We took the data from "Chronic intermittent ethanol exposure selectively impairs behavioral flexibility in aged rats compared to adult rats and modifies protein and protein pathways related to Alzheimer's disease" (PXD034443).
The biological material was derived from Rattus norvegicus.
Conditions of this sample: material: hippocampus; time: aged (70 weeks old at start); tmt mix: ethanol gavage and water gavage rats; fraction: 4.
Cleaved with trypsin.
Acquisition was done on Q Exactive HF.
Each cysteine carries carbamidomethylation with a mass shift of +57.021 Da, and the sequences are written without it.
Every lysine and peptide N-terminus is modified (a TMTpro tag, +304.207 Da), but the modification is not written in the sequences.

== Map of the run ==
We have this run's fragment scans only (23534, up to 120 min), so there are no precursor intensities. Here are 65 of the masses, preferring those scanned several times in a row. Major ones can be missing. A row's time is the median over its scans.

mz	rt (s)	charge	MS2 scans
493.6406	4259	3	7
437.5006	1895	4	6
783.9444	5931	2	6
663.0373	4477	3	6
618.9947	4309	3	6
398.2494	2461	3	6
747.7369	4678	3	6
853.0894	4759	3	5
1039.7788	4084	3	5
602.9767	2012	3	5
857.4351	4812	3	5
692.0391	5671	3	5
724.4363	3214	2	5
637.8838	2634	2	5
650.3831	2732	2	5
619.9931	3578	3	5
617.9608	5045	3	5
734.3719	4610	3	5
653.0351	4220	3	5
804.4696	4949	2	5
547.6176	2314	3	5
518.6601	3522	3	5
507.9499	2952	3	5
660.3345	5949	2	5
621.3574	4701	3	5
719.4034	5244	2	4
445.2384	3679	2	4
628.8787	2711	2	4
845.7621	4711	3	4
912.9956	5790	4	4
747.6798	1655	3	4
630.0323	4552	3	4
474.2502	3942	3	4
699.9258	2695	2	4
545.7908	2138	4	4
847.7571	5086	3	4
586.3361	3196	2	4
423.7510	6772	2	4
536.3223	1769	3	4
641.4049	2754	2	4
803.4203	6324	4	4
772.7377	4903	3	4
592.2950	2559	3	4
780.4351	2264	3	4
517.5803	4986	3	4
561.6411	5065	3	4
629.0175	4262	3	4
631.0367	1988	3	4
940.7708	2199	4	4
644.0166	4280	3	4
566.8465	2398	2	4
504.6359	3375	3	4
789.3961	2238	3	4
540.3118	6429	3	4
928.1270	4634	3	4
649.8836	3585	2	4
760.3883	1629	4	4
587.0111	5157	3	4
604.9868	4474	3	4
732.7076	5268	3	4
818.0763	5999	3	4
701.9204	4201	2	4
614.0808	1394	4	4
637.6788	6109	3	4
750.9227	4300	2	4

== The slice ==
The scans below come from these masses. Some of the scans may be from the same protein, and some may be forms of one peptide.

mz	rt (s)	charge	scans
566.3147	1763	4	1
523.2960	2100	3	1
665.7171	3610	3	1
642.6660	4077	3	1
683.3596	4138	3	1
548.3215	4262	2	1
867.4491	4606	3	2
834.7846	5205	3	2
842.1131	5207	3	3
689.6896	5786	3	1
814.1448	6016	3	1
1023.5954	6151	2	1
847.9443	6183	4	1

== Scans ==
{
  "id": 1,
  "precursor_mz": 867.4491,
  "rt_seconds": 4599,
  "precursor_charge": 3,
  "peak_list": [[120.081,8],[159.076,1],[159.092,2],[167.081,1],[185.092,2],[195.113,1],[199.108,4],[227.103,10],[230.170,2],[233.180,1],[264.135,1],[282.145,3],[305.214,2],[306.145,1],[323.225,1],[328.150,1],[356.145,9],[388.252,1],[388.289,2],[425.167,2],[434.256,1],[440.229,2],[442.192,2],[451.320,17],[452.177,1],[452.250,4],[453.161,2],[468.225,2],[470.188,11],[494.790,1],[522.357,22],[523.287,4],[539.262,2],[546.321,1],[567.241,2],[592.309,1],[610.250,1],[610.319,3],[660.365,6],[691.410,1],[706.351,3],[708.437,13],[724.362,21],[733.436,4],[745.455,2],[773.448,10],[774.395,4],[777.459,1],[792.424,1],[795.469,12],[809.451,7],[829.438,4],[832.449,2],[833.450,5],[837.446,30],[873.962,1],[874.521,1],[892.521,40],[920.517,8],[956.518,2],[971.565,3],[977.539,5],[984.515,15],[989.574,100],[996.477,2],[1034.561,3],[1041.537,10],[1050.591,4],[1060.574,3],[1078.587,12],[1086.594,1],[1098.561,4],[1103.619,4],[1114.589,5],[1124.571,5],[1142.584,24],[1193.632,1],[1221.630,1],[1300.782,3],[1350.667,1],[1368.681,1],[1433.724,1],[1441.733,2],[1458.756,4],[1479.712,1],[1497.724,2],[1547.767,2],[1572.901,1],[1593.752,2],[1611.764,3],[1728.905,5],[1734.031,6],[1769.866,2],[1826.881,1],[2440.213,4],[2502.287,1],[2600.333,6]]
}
Peak annotations: 120.081 (F immonium), 159.076 (int(AS)), 159.092 (W immonium), 167.081 (int(PS-H2O)), 185.092 (int(PS)), 195.113 (int(PP)), 199.108 (int(TP)), 227.103 (int(PE)), 264.135 (int(PPS-H2O)), 282.145 (int(PPS)), 305.214 (tag ion), 306.145 (int(FGT)), 328.150 (int(TPE)), 356.145 (int(PEE)), 451.320 (y1), 452.250 (b1), 468.225 (int(PPSW)), 470.188 (int(PEEN)), 522.357 (y2), 523.287 (b2), 539.262 (int(PPSWA)), 546.321 (b3-CH4SO), 567.241 (int(PEENP)), 592.309 (b3-H2O), 610.319 (b3), 660.365 (b4-CH4SO), 691.410 (y3-NH3), 706.351 (b4-H2O), 708.437 (y3), 724.362 (b4), 773.448 (b5-CH4SO), 777.459 (y4-H2O), 795.469 (y4), 809.451 (a5), 837.446 (b5), 892.521 (y5), 920.517 (b6-CH4SO), 956.518 (a6), 971.565 (y6-H2O), 977.539 (b7-CH4SO), 984.515 (b6), 989.574 (y6), 1041.537 (b7), 1078.587 (b8-CH4SO), 1086.594 (y7-NH3), 1103.619 (y7), 1114.589 (a8), 1124.571 (b8-H2O), 1142.584 (b8), 1221.630 (b9-H2O), 1350.667 (b10-H2O), 1368.681 (b10), 1433.724 (b11-CH4SO), 1441.733 (y10-NH3), 1458.756 (y10), 1479.712 (b11-H2O), 1497.724 (b11), 1547.767 (b12-CH4SO), 1593.752 (b12-H2O), 1611.764 (b12), 2600.333 (precursor)
Possible peptides:
1. M(ox)ASNIFGTPEENPPSWAK (prob. 99%)

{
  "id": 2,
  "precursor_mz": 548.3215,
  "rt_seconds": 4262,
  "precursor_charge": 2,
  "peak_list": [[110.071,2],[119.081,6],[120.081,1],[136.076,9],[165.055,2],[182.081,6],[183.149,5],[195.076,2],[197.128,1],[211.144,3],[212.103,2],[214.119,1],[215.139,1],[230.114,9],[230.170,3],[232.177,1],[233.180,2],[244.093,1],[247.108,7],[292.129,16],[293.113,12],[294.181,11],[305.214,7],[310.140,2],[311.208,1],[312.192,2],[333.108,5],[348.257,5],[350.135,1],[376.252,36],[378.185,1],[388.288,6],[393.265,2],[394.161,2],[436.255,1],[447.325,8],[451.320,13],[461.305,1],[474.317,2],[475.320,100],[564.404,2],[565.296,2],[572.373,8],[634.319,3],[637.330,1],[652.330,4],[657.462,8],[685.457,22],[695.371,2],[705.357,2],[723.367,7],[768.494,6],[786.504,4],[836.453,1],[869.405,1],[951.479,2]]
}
Peak annotations: 136.076 (Y immonium), 182.081 (y1), 183.149 (int(PL-CO)), 197.128 (int(VP)), 211.144 (int(PL)), 212.103 (int(TQ-H2O)), 215.139 (int(LT)), 230.114 (int(TQ)), 292.129 (y2-H2O), 293.113 (y2-NH3), 294.181 (int(PLT-H2O)), 305.214 (tag ion), 310.140 (y2), 312.192 (int(PLT)), 348.257 (a1), 376.252 (b1), 394.161 (y3-NH3), 447.325 (a2), 475.320 (b2), 572.373 (b3), 657.462 (a4), 685.457 (b4), 768.494 (b5-H2O), 786.504 (b5)
Possible peptides:
1. AVPLTQY (prob. 99%)

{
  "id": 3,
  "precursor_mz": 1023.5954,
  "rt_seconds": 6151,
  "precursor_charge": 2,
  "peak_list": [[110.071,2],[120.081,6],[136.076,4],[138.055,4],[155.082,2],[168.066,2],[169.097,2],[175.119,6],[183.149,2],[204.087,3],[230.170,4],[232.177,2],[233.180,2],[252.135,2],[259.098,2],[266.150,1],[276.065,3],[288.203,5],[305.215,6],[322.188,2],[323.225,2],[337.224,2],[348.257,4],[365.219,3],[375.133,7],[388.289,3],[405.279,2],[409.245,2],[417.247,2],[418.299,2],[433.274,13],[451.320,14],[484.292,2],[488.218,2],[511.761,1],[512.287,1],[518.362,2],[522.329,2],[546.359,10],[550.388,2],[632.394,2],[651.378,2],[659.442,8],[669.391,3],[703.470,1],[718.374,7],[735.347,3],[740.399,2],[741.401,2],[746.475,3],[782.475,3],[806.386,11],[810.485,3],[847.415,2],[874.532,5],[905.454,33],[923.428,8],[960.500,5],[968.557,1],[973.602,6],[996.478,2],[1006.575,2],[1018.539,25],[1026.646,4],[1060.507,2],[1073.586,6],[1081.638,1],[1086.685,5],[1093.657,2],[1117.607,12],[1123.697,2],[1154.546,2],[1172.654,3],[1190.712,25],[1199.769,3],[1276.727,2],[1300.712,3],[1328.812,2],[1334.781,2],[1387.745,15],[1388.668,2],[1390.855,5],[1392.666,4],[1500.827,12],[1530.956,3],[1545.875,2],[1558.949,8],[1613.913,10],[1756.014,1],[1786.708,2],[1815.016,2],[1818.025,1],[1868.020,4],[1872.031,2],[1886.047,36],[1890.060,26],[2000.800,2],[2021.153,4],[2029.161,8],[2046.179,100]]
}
Peak annotations: 175.119 (y1), 288.203 (y2), 305.215 (tag ion), 405.279 (a1), 417.247 (y3), 433.274 (b1), 518.362 (a2), 546.359 (b2), 659.442 (b3), 718.374 (y6), 746.475 (b4), 847.415 (y7), 874.532 (b5), 960.500 (y8), 973.602 (b6), 1073.586 (y9), 1086.685 (b7), 1172.654 (y10), 1199.769 (b8), 1300.712 (y11), 1328.812 (b9), 1387.745 (y12), 1500.827 (y13), 1613.913 (y14), 2046.179 (precursor)
Possible peptides:
1. QIISQVILEATEEIR (prob. 99%)

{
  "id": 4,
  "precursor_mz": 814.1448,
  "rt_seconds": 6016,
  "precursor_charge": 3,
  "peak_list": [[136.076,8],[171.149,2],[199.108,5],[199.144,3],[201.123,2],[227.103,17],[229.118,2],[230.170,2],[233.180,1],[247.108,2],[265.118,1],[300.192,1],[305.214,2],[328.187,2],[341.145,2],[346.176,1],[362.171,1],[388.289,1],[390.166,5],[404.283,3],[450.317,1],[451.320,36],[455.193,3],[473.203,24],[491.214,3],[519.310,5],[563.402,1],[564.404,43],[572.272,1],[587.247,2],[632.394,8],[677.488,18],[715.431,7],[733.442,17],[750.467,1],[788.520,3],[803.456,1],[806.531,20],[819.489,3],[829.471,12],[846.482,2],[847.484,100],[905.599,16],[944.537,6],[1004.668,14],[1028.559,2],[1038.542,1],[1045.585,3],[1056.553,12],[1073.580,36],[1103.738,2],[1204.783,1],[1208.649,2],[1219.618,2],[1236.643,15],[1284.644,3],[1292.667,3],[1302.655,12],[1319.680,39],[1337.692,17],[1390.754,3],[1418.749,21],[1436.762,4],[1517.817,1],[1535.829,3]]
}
Peak annotations: 136.076 (Y immonium), 171.149 (int(VV-CO)), 199.108 (int(PE-CO)), 199.144 (int(VV)), 201.123 (int(TV)), 227.103 (int(PE)), 229.118 (int(DL)), 247.108 (int(YT-H2O)), 265.118 (int(YT)), 300.192 (int(TVV)), 305.214 (tag ion), 328.187 (int(VVE)), 341.145 (int(NPE)), 390.166 (int(PEY)), 404.283 (b1), 451.320 (y1), 491.214 (int(PEYT)), 519.310 (b2), 564.404 (y2), 632.394 (b3), 677.488 (y3), 715.431 (b4-H2O), 733.442 (b4), 788.520 (y4-H2O), 806.531 (y4), 819.489 (a5), 829.471 (b5-H2O), 847.484 (b5), 905.599 (y5), 944.537 (b6), 1004.668 (y6), 1045.585 (a7), 1056.553 (b7-NH3), 1073.580 (b7), 1103.738 (y7), 1204.783 (y8), 1208.649 (a8), 1219.618 (b8-NH3), 1236.643 (b8), 1319.680 (b9-H2O), 1337.692 (b9), 1418.749 (b10-H2O), 1436.762 (b10), 1517.817 (b11-H2O), 1535.829 (b11)
Possible peptides:
1. VDLTNPEYTVVVEIIK (prob. 99%)

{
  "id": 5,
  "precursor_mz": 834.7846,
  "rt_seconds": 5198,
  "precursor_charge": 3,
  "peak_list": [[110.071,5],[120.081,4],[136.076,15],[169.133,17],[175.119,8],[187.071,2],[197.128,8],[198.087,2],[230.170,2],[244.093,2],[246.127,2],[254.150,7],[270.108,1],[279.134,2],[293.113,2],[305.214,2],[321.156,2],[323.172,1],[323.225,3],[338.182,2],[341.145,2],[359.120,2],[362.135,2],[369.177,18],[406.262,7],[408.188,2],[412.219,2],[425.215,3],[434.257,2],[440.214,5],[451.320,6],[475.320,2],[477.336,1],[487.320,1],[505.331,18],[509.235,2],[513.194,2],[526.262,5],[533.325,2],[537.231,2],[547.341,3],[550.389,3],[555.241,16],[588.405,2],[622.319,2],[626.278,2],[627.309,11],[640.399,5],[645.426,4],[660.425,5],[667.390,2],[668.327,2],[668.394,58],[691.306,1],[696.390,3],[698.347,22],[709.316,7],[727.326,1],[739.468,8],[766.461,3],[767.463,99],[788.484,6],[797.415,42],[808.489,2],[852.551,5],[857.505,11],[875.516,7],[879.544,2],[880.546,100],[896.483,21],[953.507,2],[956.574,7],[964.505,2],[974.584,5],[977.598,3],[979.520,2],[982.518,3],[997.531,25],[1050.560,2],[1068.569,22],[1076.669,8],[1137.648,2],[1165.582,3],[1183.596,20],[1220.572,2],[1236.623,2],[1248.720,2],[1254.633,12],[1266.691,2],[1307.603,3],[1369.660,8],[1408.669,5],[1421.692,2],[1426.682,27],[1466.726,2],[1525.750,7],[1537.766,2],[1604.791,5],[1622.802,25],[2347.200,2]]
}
Peak annotations: 136.076 (Y immonium), 169.133 (int(PV-CO)), 175.119 (y1), 187.071 (int(DA)), 197.128 (int(PV)), 244.093 (int(GDA)), 254.150 (int(PVG)), 305.214 (tag ion), 321.156 (y2-NH3), 338.182 (y2), 359.120 (int(GDAD)), 369.177 (int(PVGD)), 406.262 (b1), 408.188 (y3-NH3), 425.215 (y3), 440.214 (int(PVGDA)), 477.336 (a2), 487.320 (b2-H2O), 505.331 (b2), 509.235 (y4-NH3), 526.262 (y4), 555.241 (int(PVGDAD)), 627.309 (y5), 640.399 (a3), 668.394 (b3), 698.347 (y6), 739.468 (a4), 767.463 (b4), 797.415 (y7), 852.551 (a5), 880.546 (b5), 896.483 (y8), 977.598 (b6), 979.520 (y9-H2O), 997.531 (y9), 1050.560 (y10-H2O), 1068.569 (y10), 1076.669 (b7), 1165.582 (y11-H2O), 1183.596 (y11), 1236.623 (y12-H2O), 1248.720 (b9), 1254.633 (y12), 1369.660 (y13), 1408.669 (y14-H2O), 1426.682 (y14), 1525.750 (y15), 1604.791 (y16-H2O), 1622.802 (y16)
Possible peptides:
1. TVYVLPVGDADATVVATTSYR (prob. 99%)

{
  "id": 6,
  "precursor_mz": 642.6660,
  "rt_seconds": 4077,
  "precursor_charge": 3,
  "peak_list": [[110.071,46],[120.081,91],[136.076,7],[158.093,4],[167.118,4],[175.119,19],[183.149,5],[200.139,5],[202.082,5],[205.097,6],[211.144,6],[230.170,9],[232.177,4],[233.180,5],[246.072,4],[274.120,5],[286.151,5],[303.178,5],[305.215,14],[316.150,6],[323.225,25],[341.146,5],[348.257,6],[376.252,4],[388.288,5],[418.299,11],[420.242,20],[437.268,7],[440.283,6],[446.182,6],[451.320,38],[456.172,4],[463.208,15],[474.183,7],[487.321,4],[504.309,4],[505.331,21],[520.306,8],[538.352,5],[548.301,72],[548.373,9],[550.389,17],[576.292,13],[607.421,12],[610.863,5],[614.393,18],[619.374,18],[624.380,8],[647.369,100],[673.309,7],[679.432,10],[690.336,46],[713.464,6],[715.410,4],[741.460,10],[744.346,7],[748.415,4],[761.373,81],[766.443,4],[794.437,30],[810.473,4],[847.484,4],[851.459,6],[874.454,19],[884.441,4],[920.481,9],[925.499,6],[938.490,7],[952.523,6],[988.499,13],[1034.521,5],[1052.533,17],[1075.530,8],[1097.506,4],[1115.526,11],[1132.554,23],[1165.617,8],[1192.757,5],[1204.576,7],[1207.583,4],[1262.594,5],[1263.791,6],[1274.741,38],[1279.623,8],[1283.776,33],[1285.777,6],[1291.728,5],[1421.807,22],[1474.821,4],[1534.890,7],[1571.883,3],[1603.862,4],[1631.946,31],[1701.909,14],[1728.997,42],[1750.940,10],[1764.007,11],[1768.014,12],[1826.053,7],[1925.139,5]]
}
Peak annotations: 120.081 (F immonium), 158.093 (y1-NH3), 175.119 (y1), 202.082 (int(SN)), 205.097 (int(FG)), 274.120 (int(LC)), 286.151 (y2-NH3), 303.178 (y2), 305.215 (tag ion), 420.242 (b1), 446.182 (y3-NH3), 463.208 (y3), 520.306 (a2), 548.301 (b2), 576.292 (y4), 619.374 (a3), 647.369 (b3), 673.309 (y5-NH3), 690.336 (y5), 744.346 (y6-NH3), 761.373 (y6), 766.443 (a4), 794.437 (b4), 851.459 (b5), 874.454 (y7), 920.481 (b6-H2O), 938.490 (b6), 988.499 (y8), 1034.521 (b7-H2O), 1052.533 (b7), 1075.530 (y9), 1115.526 (y10-NH3), 1132.554 (y10), 1165.617 (b8), 1262.594 (y11-NH3), 1279.623 (y11)
Possible peptides:
1. DQVFGSNLANLCQR (prob. 99%)

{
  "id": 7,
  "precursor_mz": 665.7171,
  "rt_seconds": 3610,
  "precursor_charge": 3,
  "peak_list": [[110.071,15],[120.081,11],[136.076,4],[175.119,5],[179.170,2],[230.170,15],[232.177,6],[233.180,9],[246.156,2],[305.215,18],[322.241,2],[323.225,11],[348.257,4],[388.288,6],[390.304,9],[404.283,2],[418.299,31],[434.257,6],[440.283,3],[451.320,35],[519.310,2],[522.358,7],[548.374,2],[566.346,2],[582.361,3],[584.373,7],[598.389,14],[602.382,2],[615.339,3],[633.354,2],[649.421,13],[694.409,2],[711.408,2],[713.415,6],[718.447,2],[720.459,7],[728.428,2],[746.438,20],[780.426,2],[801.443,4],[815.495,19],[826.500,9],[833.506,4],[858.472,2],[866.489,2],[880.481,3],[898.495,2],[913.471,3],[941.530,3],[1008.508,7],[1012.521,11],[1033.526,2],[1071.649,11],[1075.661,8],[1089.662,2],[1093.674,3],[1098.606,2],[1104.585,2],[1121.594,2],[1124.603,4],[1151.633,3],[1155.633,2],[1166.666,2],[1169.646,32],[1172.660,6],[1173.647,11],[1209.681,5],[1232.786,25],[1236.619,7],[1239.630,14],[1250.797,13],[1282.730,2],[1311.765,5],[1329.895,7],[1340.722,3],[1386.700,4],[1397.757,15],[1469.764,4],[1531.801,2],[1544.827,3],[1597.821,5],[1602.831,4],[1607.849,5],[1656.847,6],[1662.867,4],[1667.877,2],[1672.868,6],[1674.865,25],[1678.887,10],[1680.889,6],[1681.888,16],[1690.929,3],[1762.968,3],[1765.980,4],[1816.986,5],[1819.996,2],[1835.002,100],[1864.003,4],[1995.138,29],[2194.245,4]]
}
Peak annotations: nothing assigned
Possible peptides: unassigned

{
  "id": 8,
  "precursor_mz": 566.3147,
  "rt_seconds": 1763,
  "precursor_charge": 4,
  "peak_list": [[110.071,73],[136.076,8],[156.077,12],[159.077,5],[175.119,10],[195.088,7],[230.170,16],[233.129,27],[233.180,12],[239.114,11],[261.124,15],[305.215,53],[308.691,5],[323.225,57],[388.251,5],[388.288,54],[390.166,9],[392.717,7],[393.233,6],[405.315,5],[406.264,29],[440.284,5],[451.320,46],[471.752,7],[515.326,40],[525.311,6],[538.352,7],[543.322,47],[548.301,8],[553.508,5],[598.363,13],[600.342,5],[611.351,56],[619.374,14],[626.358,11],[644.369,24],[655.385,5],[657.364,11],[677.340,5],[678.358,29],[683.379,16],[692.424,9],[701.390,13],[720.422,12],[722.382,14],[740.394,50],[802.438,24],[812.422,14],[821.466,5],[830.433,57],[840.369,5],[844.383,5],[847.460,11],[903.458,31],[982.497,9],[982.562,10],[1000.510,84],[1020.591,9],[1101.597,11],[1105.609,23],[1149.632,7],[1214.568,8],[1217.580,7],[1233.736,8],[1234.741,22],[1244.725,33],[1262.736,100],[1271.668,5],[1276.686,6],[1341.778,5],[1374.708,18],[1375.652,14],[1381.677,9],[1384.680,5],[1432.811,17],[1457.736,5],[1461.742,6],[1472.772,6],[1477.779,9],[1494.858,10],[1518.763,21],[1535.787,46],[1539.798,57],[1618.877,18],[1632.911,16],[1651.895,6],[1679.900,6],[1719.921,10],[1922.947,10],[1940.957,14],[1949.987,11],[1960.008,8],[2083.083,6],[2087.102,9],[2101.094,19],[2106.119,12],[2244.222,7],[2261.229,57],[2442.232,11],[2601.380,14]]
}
Peak annotations: 110.071 (H immonium), 136.076 (Y immonium), 159.077 (int(TG)), 233.129 (int(PY-CO)), 239.114 (int(HT)), 261.124 (int(PY)), 305.215 (tag ion), 390.166 (int(PYE)), 406.264 (b1), 451.320 (y1), 515.326 (a2), 525.311 (b2-H2O), 543.322 (b2), 611.351 (y2), 619.374 (int(GEK)), 626.358 (b3-H2O), 644.369 (b3), 683.379 (b4-H2O), 701.390 (b4), 720.422 (int(TGEK)), 722.382 (y3-H2O), 740.394 (y3), 802.438 (a5), 812.422 (b5-H2O), 830.433 (b5), 903.458 (y4), 982.497 (y5-H2O), 1000.510 (y5), 1234.741 (a6), 1244.725 (b6-H2O), 1262.736 (b6), 1341.778 (b7-H2O), 1432.811 (y6), 1618.877 (y8), 1651.895 (b9), 1719.921 (y9)
Possible peptides:
1. THTGEKPYECK (prob. 99%)

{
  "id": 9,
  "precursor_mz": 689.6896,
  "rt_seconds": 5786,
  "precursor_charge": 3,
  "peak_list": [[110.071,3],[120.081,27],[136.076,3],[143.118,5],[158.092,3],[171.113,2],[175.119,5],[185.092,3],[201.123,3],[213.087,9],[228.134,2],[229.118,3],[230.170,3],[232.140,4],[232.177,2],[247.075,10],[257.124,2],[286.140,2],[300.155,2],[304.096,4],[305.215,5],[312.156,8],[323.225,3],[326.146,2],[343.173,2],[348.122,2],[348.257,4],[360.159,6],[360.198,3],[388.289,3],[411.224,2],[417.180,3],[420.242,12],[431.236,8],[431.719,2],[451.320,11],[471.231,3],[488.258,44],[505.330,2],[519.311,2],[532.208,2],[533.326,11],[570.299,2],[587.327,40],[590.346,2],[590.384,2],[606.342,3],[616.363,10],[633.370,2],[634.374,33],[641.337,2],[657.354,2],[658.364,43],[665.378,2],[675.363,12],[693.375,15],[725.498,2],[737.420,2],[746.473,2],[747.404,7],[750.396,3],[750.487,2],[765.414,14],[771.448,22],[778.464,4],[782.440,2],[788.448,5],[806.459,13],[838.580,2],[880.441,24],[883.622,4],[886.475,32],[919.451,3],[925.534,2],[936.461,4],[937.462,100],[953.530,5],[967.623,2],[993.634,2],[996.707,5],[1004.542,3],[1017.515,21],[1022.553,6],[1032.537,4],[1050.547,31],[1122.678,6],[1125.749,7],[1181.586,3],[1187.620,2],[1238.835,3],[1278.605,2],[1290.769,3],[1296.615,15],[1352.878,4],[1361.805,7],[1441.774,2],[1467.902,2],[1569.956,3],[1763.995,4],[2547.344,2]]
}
Peak annotations: 143.118 (int(GL-CO)), 158.092 (y1-NH3), 171.113 (int(GL)), 175.119 (y1), 201.123 (int(DL-CO)), 228.134 (int(AVG)), 229.118 (int(DL)), 232.140 (y2), 247.075 (int(MD)), 257.124 (int(GAQ)), 286.140 (int(DGL)), 300.155 (int(DLA)), 304.096 (int(MDG)), 305.215 (tag ion), 343.173 (y3-NH3), 348.122 (int(TMD)), 360.159 (int(LMD)), 360.198 (y3), 417.180 (int(MDGL)), 420.242 (b1), 431.236 (y4), 471.231 (y5-NH3), 488.258 (y5), 505.330 (a2), 533.326 (b2), 570.299 (y6-NH3), 587.327 (y6), 616.363 (b3-H2O), 634.374 (b3), 641.337 (y7-NH3), 658.364 (y7), 737.420 (a4), 747.404 (b4-H2O), 765.414 (b4), 771.448 (y8), 880.441 (b5), 886.475 (y9), 919.451 (b6-H2O), 937.462 (b6), 1017.515 (y10), 1022.553 (a7), 1032.537 (b7-H2O), 1050.547 (b7), 1181.586 (b8), 1187.620 (y12), 1278.605 (b9-H2O), 1296.615 (b9)
Possible peptides:
1. DLTMDGLMDLAVGAQGR (prob. 99%)

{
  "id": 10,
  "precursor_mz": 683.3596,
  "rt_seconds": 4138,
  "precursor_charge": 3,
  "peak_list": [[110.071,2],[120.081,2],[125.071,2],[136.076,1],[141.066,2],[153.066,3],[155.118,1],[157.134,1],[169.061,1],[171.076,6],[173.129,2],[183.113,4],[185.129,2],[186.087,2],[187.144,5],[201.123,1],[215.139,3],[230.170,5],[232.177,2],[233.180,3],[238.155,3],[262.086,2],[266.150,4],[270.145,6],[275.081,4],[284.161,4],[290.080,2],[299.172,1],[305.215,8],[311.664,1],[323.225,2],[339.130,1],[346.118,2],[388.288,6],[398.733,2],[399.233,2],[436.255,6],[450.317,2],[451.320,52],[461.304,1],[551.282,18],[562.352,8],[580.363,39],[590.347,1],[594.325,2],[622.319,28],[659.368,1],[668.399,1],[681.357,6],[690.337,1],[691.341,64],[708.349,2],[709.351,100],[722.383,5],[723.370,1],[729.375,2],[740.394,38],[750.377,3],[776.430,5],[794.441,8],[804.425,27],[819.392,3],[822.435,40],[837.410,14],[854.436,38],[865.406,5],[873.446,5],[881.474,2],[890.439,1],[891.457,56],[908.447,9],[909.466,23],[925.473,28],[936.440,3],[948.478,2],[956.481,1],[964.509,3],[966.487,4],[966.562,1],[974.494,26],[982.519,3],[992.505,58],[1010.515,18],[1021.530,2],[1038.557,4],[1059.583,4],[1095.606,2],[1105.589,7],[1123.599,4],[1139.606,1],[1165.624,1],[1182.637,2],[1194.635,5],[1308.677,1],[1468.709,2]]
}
Peak annotations: 157.134 (int(LA-CO)), 173.129 (int(SL-CO)), 183.113 (int(SL-H2O)), 185.129 (int(LA)), 186.087 (int(AN)), 187.144 (int(TL-CO)), 201.123 (int(SL)), 215.139 (int(TL)), 262.086 (int(CE-CO)), 275.081 (int(NC)), 290.080 (int(CE)), 299.172 (int(LAN)), 305.215 (tag ion), 346.118 (int(ANC)), 436.255 (b1), 451.320 (y1), 551.282 (b2), 562.352 (y2-H2O), 580.363 (y2), 594.325 (a3), 622.319 (b3), 681.357 (a4), 691.341 (b4-H2O), 709.351 (b4), 722.383 (y3-H2O), 723.370 (y3-NH3), 740.394 (y3), 794.441 (a5), 804.425 (b5-H2O), 822.435 (b5), 837.410 (y4-NH3), 854.436 (y4), 881.474 (a6), 891.457 (b6-H2O), 908.447 (y5-NH3), 909.466 (b6), 925.473 (y5), 982.519 (a7), 992.505 (b7-H2O), 1010.515 (b7), 1021.530 (y6-NH3), 1038.557 (y6), 1095.606 (a8), 1105.589 (b8-H2O), 1123.599 (b8), 1139.606 (y7), 1194.635 (b9), 1308.677 (b10), 1468.709 (b11)
Possible peptides:
1. MDASLSTLANCEK (prob. 99%)

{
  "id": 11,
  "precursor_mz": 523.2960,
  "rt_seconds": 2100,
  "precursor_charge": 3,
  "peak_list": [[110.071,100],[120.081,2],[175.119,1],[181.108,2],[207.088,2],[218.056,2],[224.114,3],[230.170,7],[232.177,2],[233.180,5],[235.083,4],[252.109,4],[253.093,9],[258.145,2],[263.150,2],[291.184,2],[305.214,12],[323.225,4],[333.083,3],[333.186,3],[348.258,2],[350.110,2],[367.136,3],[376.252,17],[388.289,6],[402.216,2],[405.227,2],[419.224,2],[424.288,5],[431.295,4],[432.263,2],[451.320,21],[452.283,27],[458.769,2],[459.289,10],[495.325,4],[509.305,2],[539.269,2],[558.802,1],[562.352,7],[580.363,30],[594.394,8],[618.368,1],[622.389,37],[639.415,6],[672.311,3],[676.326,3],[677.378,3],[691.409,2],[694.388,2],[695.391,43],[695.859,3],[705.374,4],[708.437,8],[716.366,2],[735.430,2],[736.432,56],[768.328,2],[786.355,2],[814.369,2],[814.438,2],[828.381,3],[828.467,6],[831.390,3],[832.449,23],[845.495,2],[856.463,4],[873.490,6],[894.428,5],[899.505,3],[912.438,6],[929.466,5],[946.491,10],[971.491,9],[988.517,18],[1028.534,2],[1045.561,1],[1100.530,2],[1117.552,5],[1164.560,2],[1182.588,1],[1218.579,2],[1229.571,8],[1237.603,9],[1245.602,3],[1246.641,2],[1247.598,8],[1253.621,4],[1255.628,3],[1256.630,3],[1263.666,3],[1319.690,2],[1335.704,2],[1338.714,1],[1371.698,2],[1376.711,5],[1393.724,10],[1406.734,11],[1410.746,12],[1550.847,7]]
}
Peak annotations: 110.071 (H immonium), 120.081 (F immonium), 224.114 (int(NH-CO)), 252.109 (int(NH)), 253.093 (int(HD)), 305.214 (tag ion), 367.136 (int(NHD)), 424.288 (a1), 451.320 (y1), 452.283 (b1), 495.325 (a2), 558.802 (y7++), 562.352 (y2-H2O), 580.363 (y2), 594.394 (a3), 622.389 (b3), 677.378 (y3-H2O), 695.391 (y3), 708.437 (a4), 736.432 (b4), 814.438 (y4-H2O), 832.449 (y4), 845.495 (a5), 856.463 (b5-NH3), 873.490 (b5), 929.466 (y5-NH3), 946.491 (y5), 971.491 (b6-NH3), 988.517 (b6), 1028.534 (y6-NH3), 1045.561 (y6), 1100.530 (b7-NH3), 1117.552 (b7)
Possible peptides:
1. FAVNHDEK (prob. 99%)

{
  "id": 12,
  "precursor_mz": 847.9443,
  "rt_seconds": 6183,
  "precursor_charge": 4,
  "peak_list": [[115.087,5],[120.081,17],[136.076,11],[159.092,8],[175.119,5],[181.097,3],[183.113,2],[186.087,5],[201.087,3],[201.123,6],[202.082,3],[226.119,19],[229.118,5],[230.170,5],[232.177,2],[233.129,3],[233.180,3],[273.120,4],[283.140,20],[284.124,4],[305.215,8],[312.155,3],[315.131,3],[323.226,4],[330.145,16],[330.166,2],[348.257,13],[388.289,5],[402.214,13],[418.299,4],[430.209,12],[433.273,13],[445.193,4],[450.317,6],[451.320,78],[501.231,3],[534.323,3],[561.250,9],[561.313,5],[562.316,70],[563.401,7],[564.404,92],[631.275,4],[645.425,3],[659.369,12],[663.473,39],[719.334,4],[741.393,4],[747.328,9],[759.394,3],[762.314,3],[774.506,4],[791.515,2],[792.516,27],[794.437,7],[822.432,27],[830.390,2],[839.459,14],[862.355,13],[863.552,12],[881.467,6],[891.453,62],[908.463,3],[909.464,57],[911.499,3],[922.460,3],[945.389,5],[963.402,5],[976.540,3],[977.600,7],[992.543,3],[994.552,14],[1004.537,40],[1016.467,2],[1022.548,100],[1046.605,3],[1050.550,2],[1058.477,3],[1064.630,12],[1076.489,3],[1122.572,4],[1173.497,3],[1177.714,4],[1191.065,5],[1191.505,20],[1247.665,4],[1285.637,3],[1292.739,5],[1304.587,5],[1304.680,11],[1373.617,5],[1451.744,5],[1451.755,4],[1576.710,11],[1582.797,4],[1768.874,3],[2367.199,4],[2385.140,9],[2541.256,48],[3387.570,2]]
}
Peak annotations: nothing assigned
Possible peptides: no reliable match

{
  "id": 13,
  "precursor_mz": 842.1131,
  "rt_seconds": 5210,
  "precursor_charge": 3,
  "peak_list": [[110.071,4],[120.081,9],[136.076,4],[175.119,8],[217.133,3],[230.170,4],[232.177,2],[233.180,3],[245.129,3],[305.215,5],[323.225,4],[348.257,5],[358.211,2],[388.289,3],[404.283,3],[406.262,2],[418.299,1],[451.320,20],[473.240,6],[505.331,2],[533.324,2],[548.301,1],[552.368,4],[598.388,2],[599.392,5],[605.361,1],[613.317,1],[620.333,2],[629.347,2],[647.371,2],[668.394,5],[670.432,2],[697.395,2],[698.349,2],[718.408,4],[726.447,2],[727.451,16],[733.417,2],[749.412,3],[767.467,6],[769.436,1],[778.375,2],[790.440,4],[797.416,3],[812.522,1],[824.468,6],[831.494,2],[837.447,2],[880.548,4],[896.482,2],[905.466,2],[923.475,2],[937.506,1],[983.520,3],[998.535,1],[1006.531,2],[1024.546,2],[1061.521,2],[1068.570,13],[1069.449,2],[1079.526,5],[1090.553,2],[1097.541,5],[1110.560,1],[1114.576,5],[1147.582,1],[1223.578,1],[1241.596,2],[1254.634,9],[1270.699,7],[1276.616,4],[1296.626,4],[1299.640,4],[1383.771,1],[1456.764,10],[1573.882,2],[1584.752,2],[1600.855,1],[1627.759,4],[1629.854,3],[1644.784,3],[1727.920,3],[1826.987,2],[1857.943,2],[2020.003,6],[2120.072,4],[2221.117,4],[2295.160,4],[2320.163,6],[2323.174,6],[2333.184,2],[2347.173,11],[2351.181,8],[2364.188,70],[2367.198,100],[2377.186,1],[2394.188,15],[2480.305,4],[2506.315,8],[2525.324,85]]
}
Compared with scan 5, this peptide measures about 21.99 Da heavier. Recurring here: scan 5's b4, b5, y1, y6, y7, y8, y10 and y12. Shifted by that mass: scan 5's b9 to 1270.699, y16 to 1644.784.
Peak annotations: 136.076 (Y immonium), 175.119 (y1), 305.215 (tag ion), 406.262 (b1), 505.331 (b2), 668.394 (b3), 698.349 (y6), 767.467 (b4), 797.416 (y7), 880.548 (b5), 896.482 (y8), 1068.570 (y10), 1254.634 (y12), 1270.699 (b9), 1456.764 (b11), 1627.759 (y16-NH3), 1644.784 (y16), 1727.920 (b14), 1826.987 (b15), 2020.003 (y19)
Possible peptides:
1. TVYVLPVGDADATVVATTSYR with a sodium ion in place of a proton (+21.982 Da) (unlocalised) (prob. 90%)

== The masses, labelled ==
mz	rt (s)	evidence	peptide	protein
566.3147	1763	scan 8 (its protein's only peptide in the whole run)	THTGEKPYECK	Znf426 (rests on one peptide)
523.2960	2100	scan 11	FAVNHDEK	Arhgap12
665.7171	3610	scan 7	not assigned	-
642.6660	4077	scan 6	DQVFGSNLANLCQR	Arhgap12
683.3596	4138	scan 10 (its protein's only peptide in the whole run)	MDASLSTLANCEK	Dnal1 (rests on one peptide)
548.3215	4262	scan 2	AVPLTQY	Map6d1
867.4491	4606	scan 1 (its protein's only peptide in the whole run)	M(ox)ASNIFGTPEENPPSWAK	Jpt1 (rests on one peptide)
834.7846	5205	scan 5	TVYVLPVGDADATVVATTSYR	Map6d1
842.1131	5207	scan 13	TVYVLPVGDADATVVATTSYR plus a sodium ion in place of a proton (+21.982 Da), site not determined	Map6d1
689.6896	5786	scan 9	DLTMDGLMDLAVGAQGR	Itgam
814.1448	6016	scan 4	VDLTNPEYTVVVEIIK	THUMP domain containing 1 (A0ABK0LET2)
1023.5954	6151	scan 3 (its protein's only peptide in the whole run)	QIISQVILEATEEIR	Akap1 (rests on one peptide)
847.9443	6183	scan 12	not assigned	-

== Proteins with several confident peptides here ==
- Scans 2, 5 and 13: 2 peptides of MAP6 domain containing 1 (Map6d1, A0ABK0L8G5). These scans cover residues 63-69 and 107-127 of its 191 residues.
- Scans 6 and 11: 2 peptides of Rho GTPase-activating protein 12 (Arhgap12, A0A8I6AN18). These scans cover residues 648-661 and 702-709 of its 843 residues.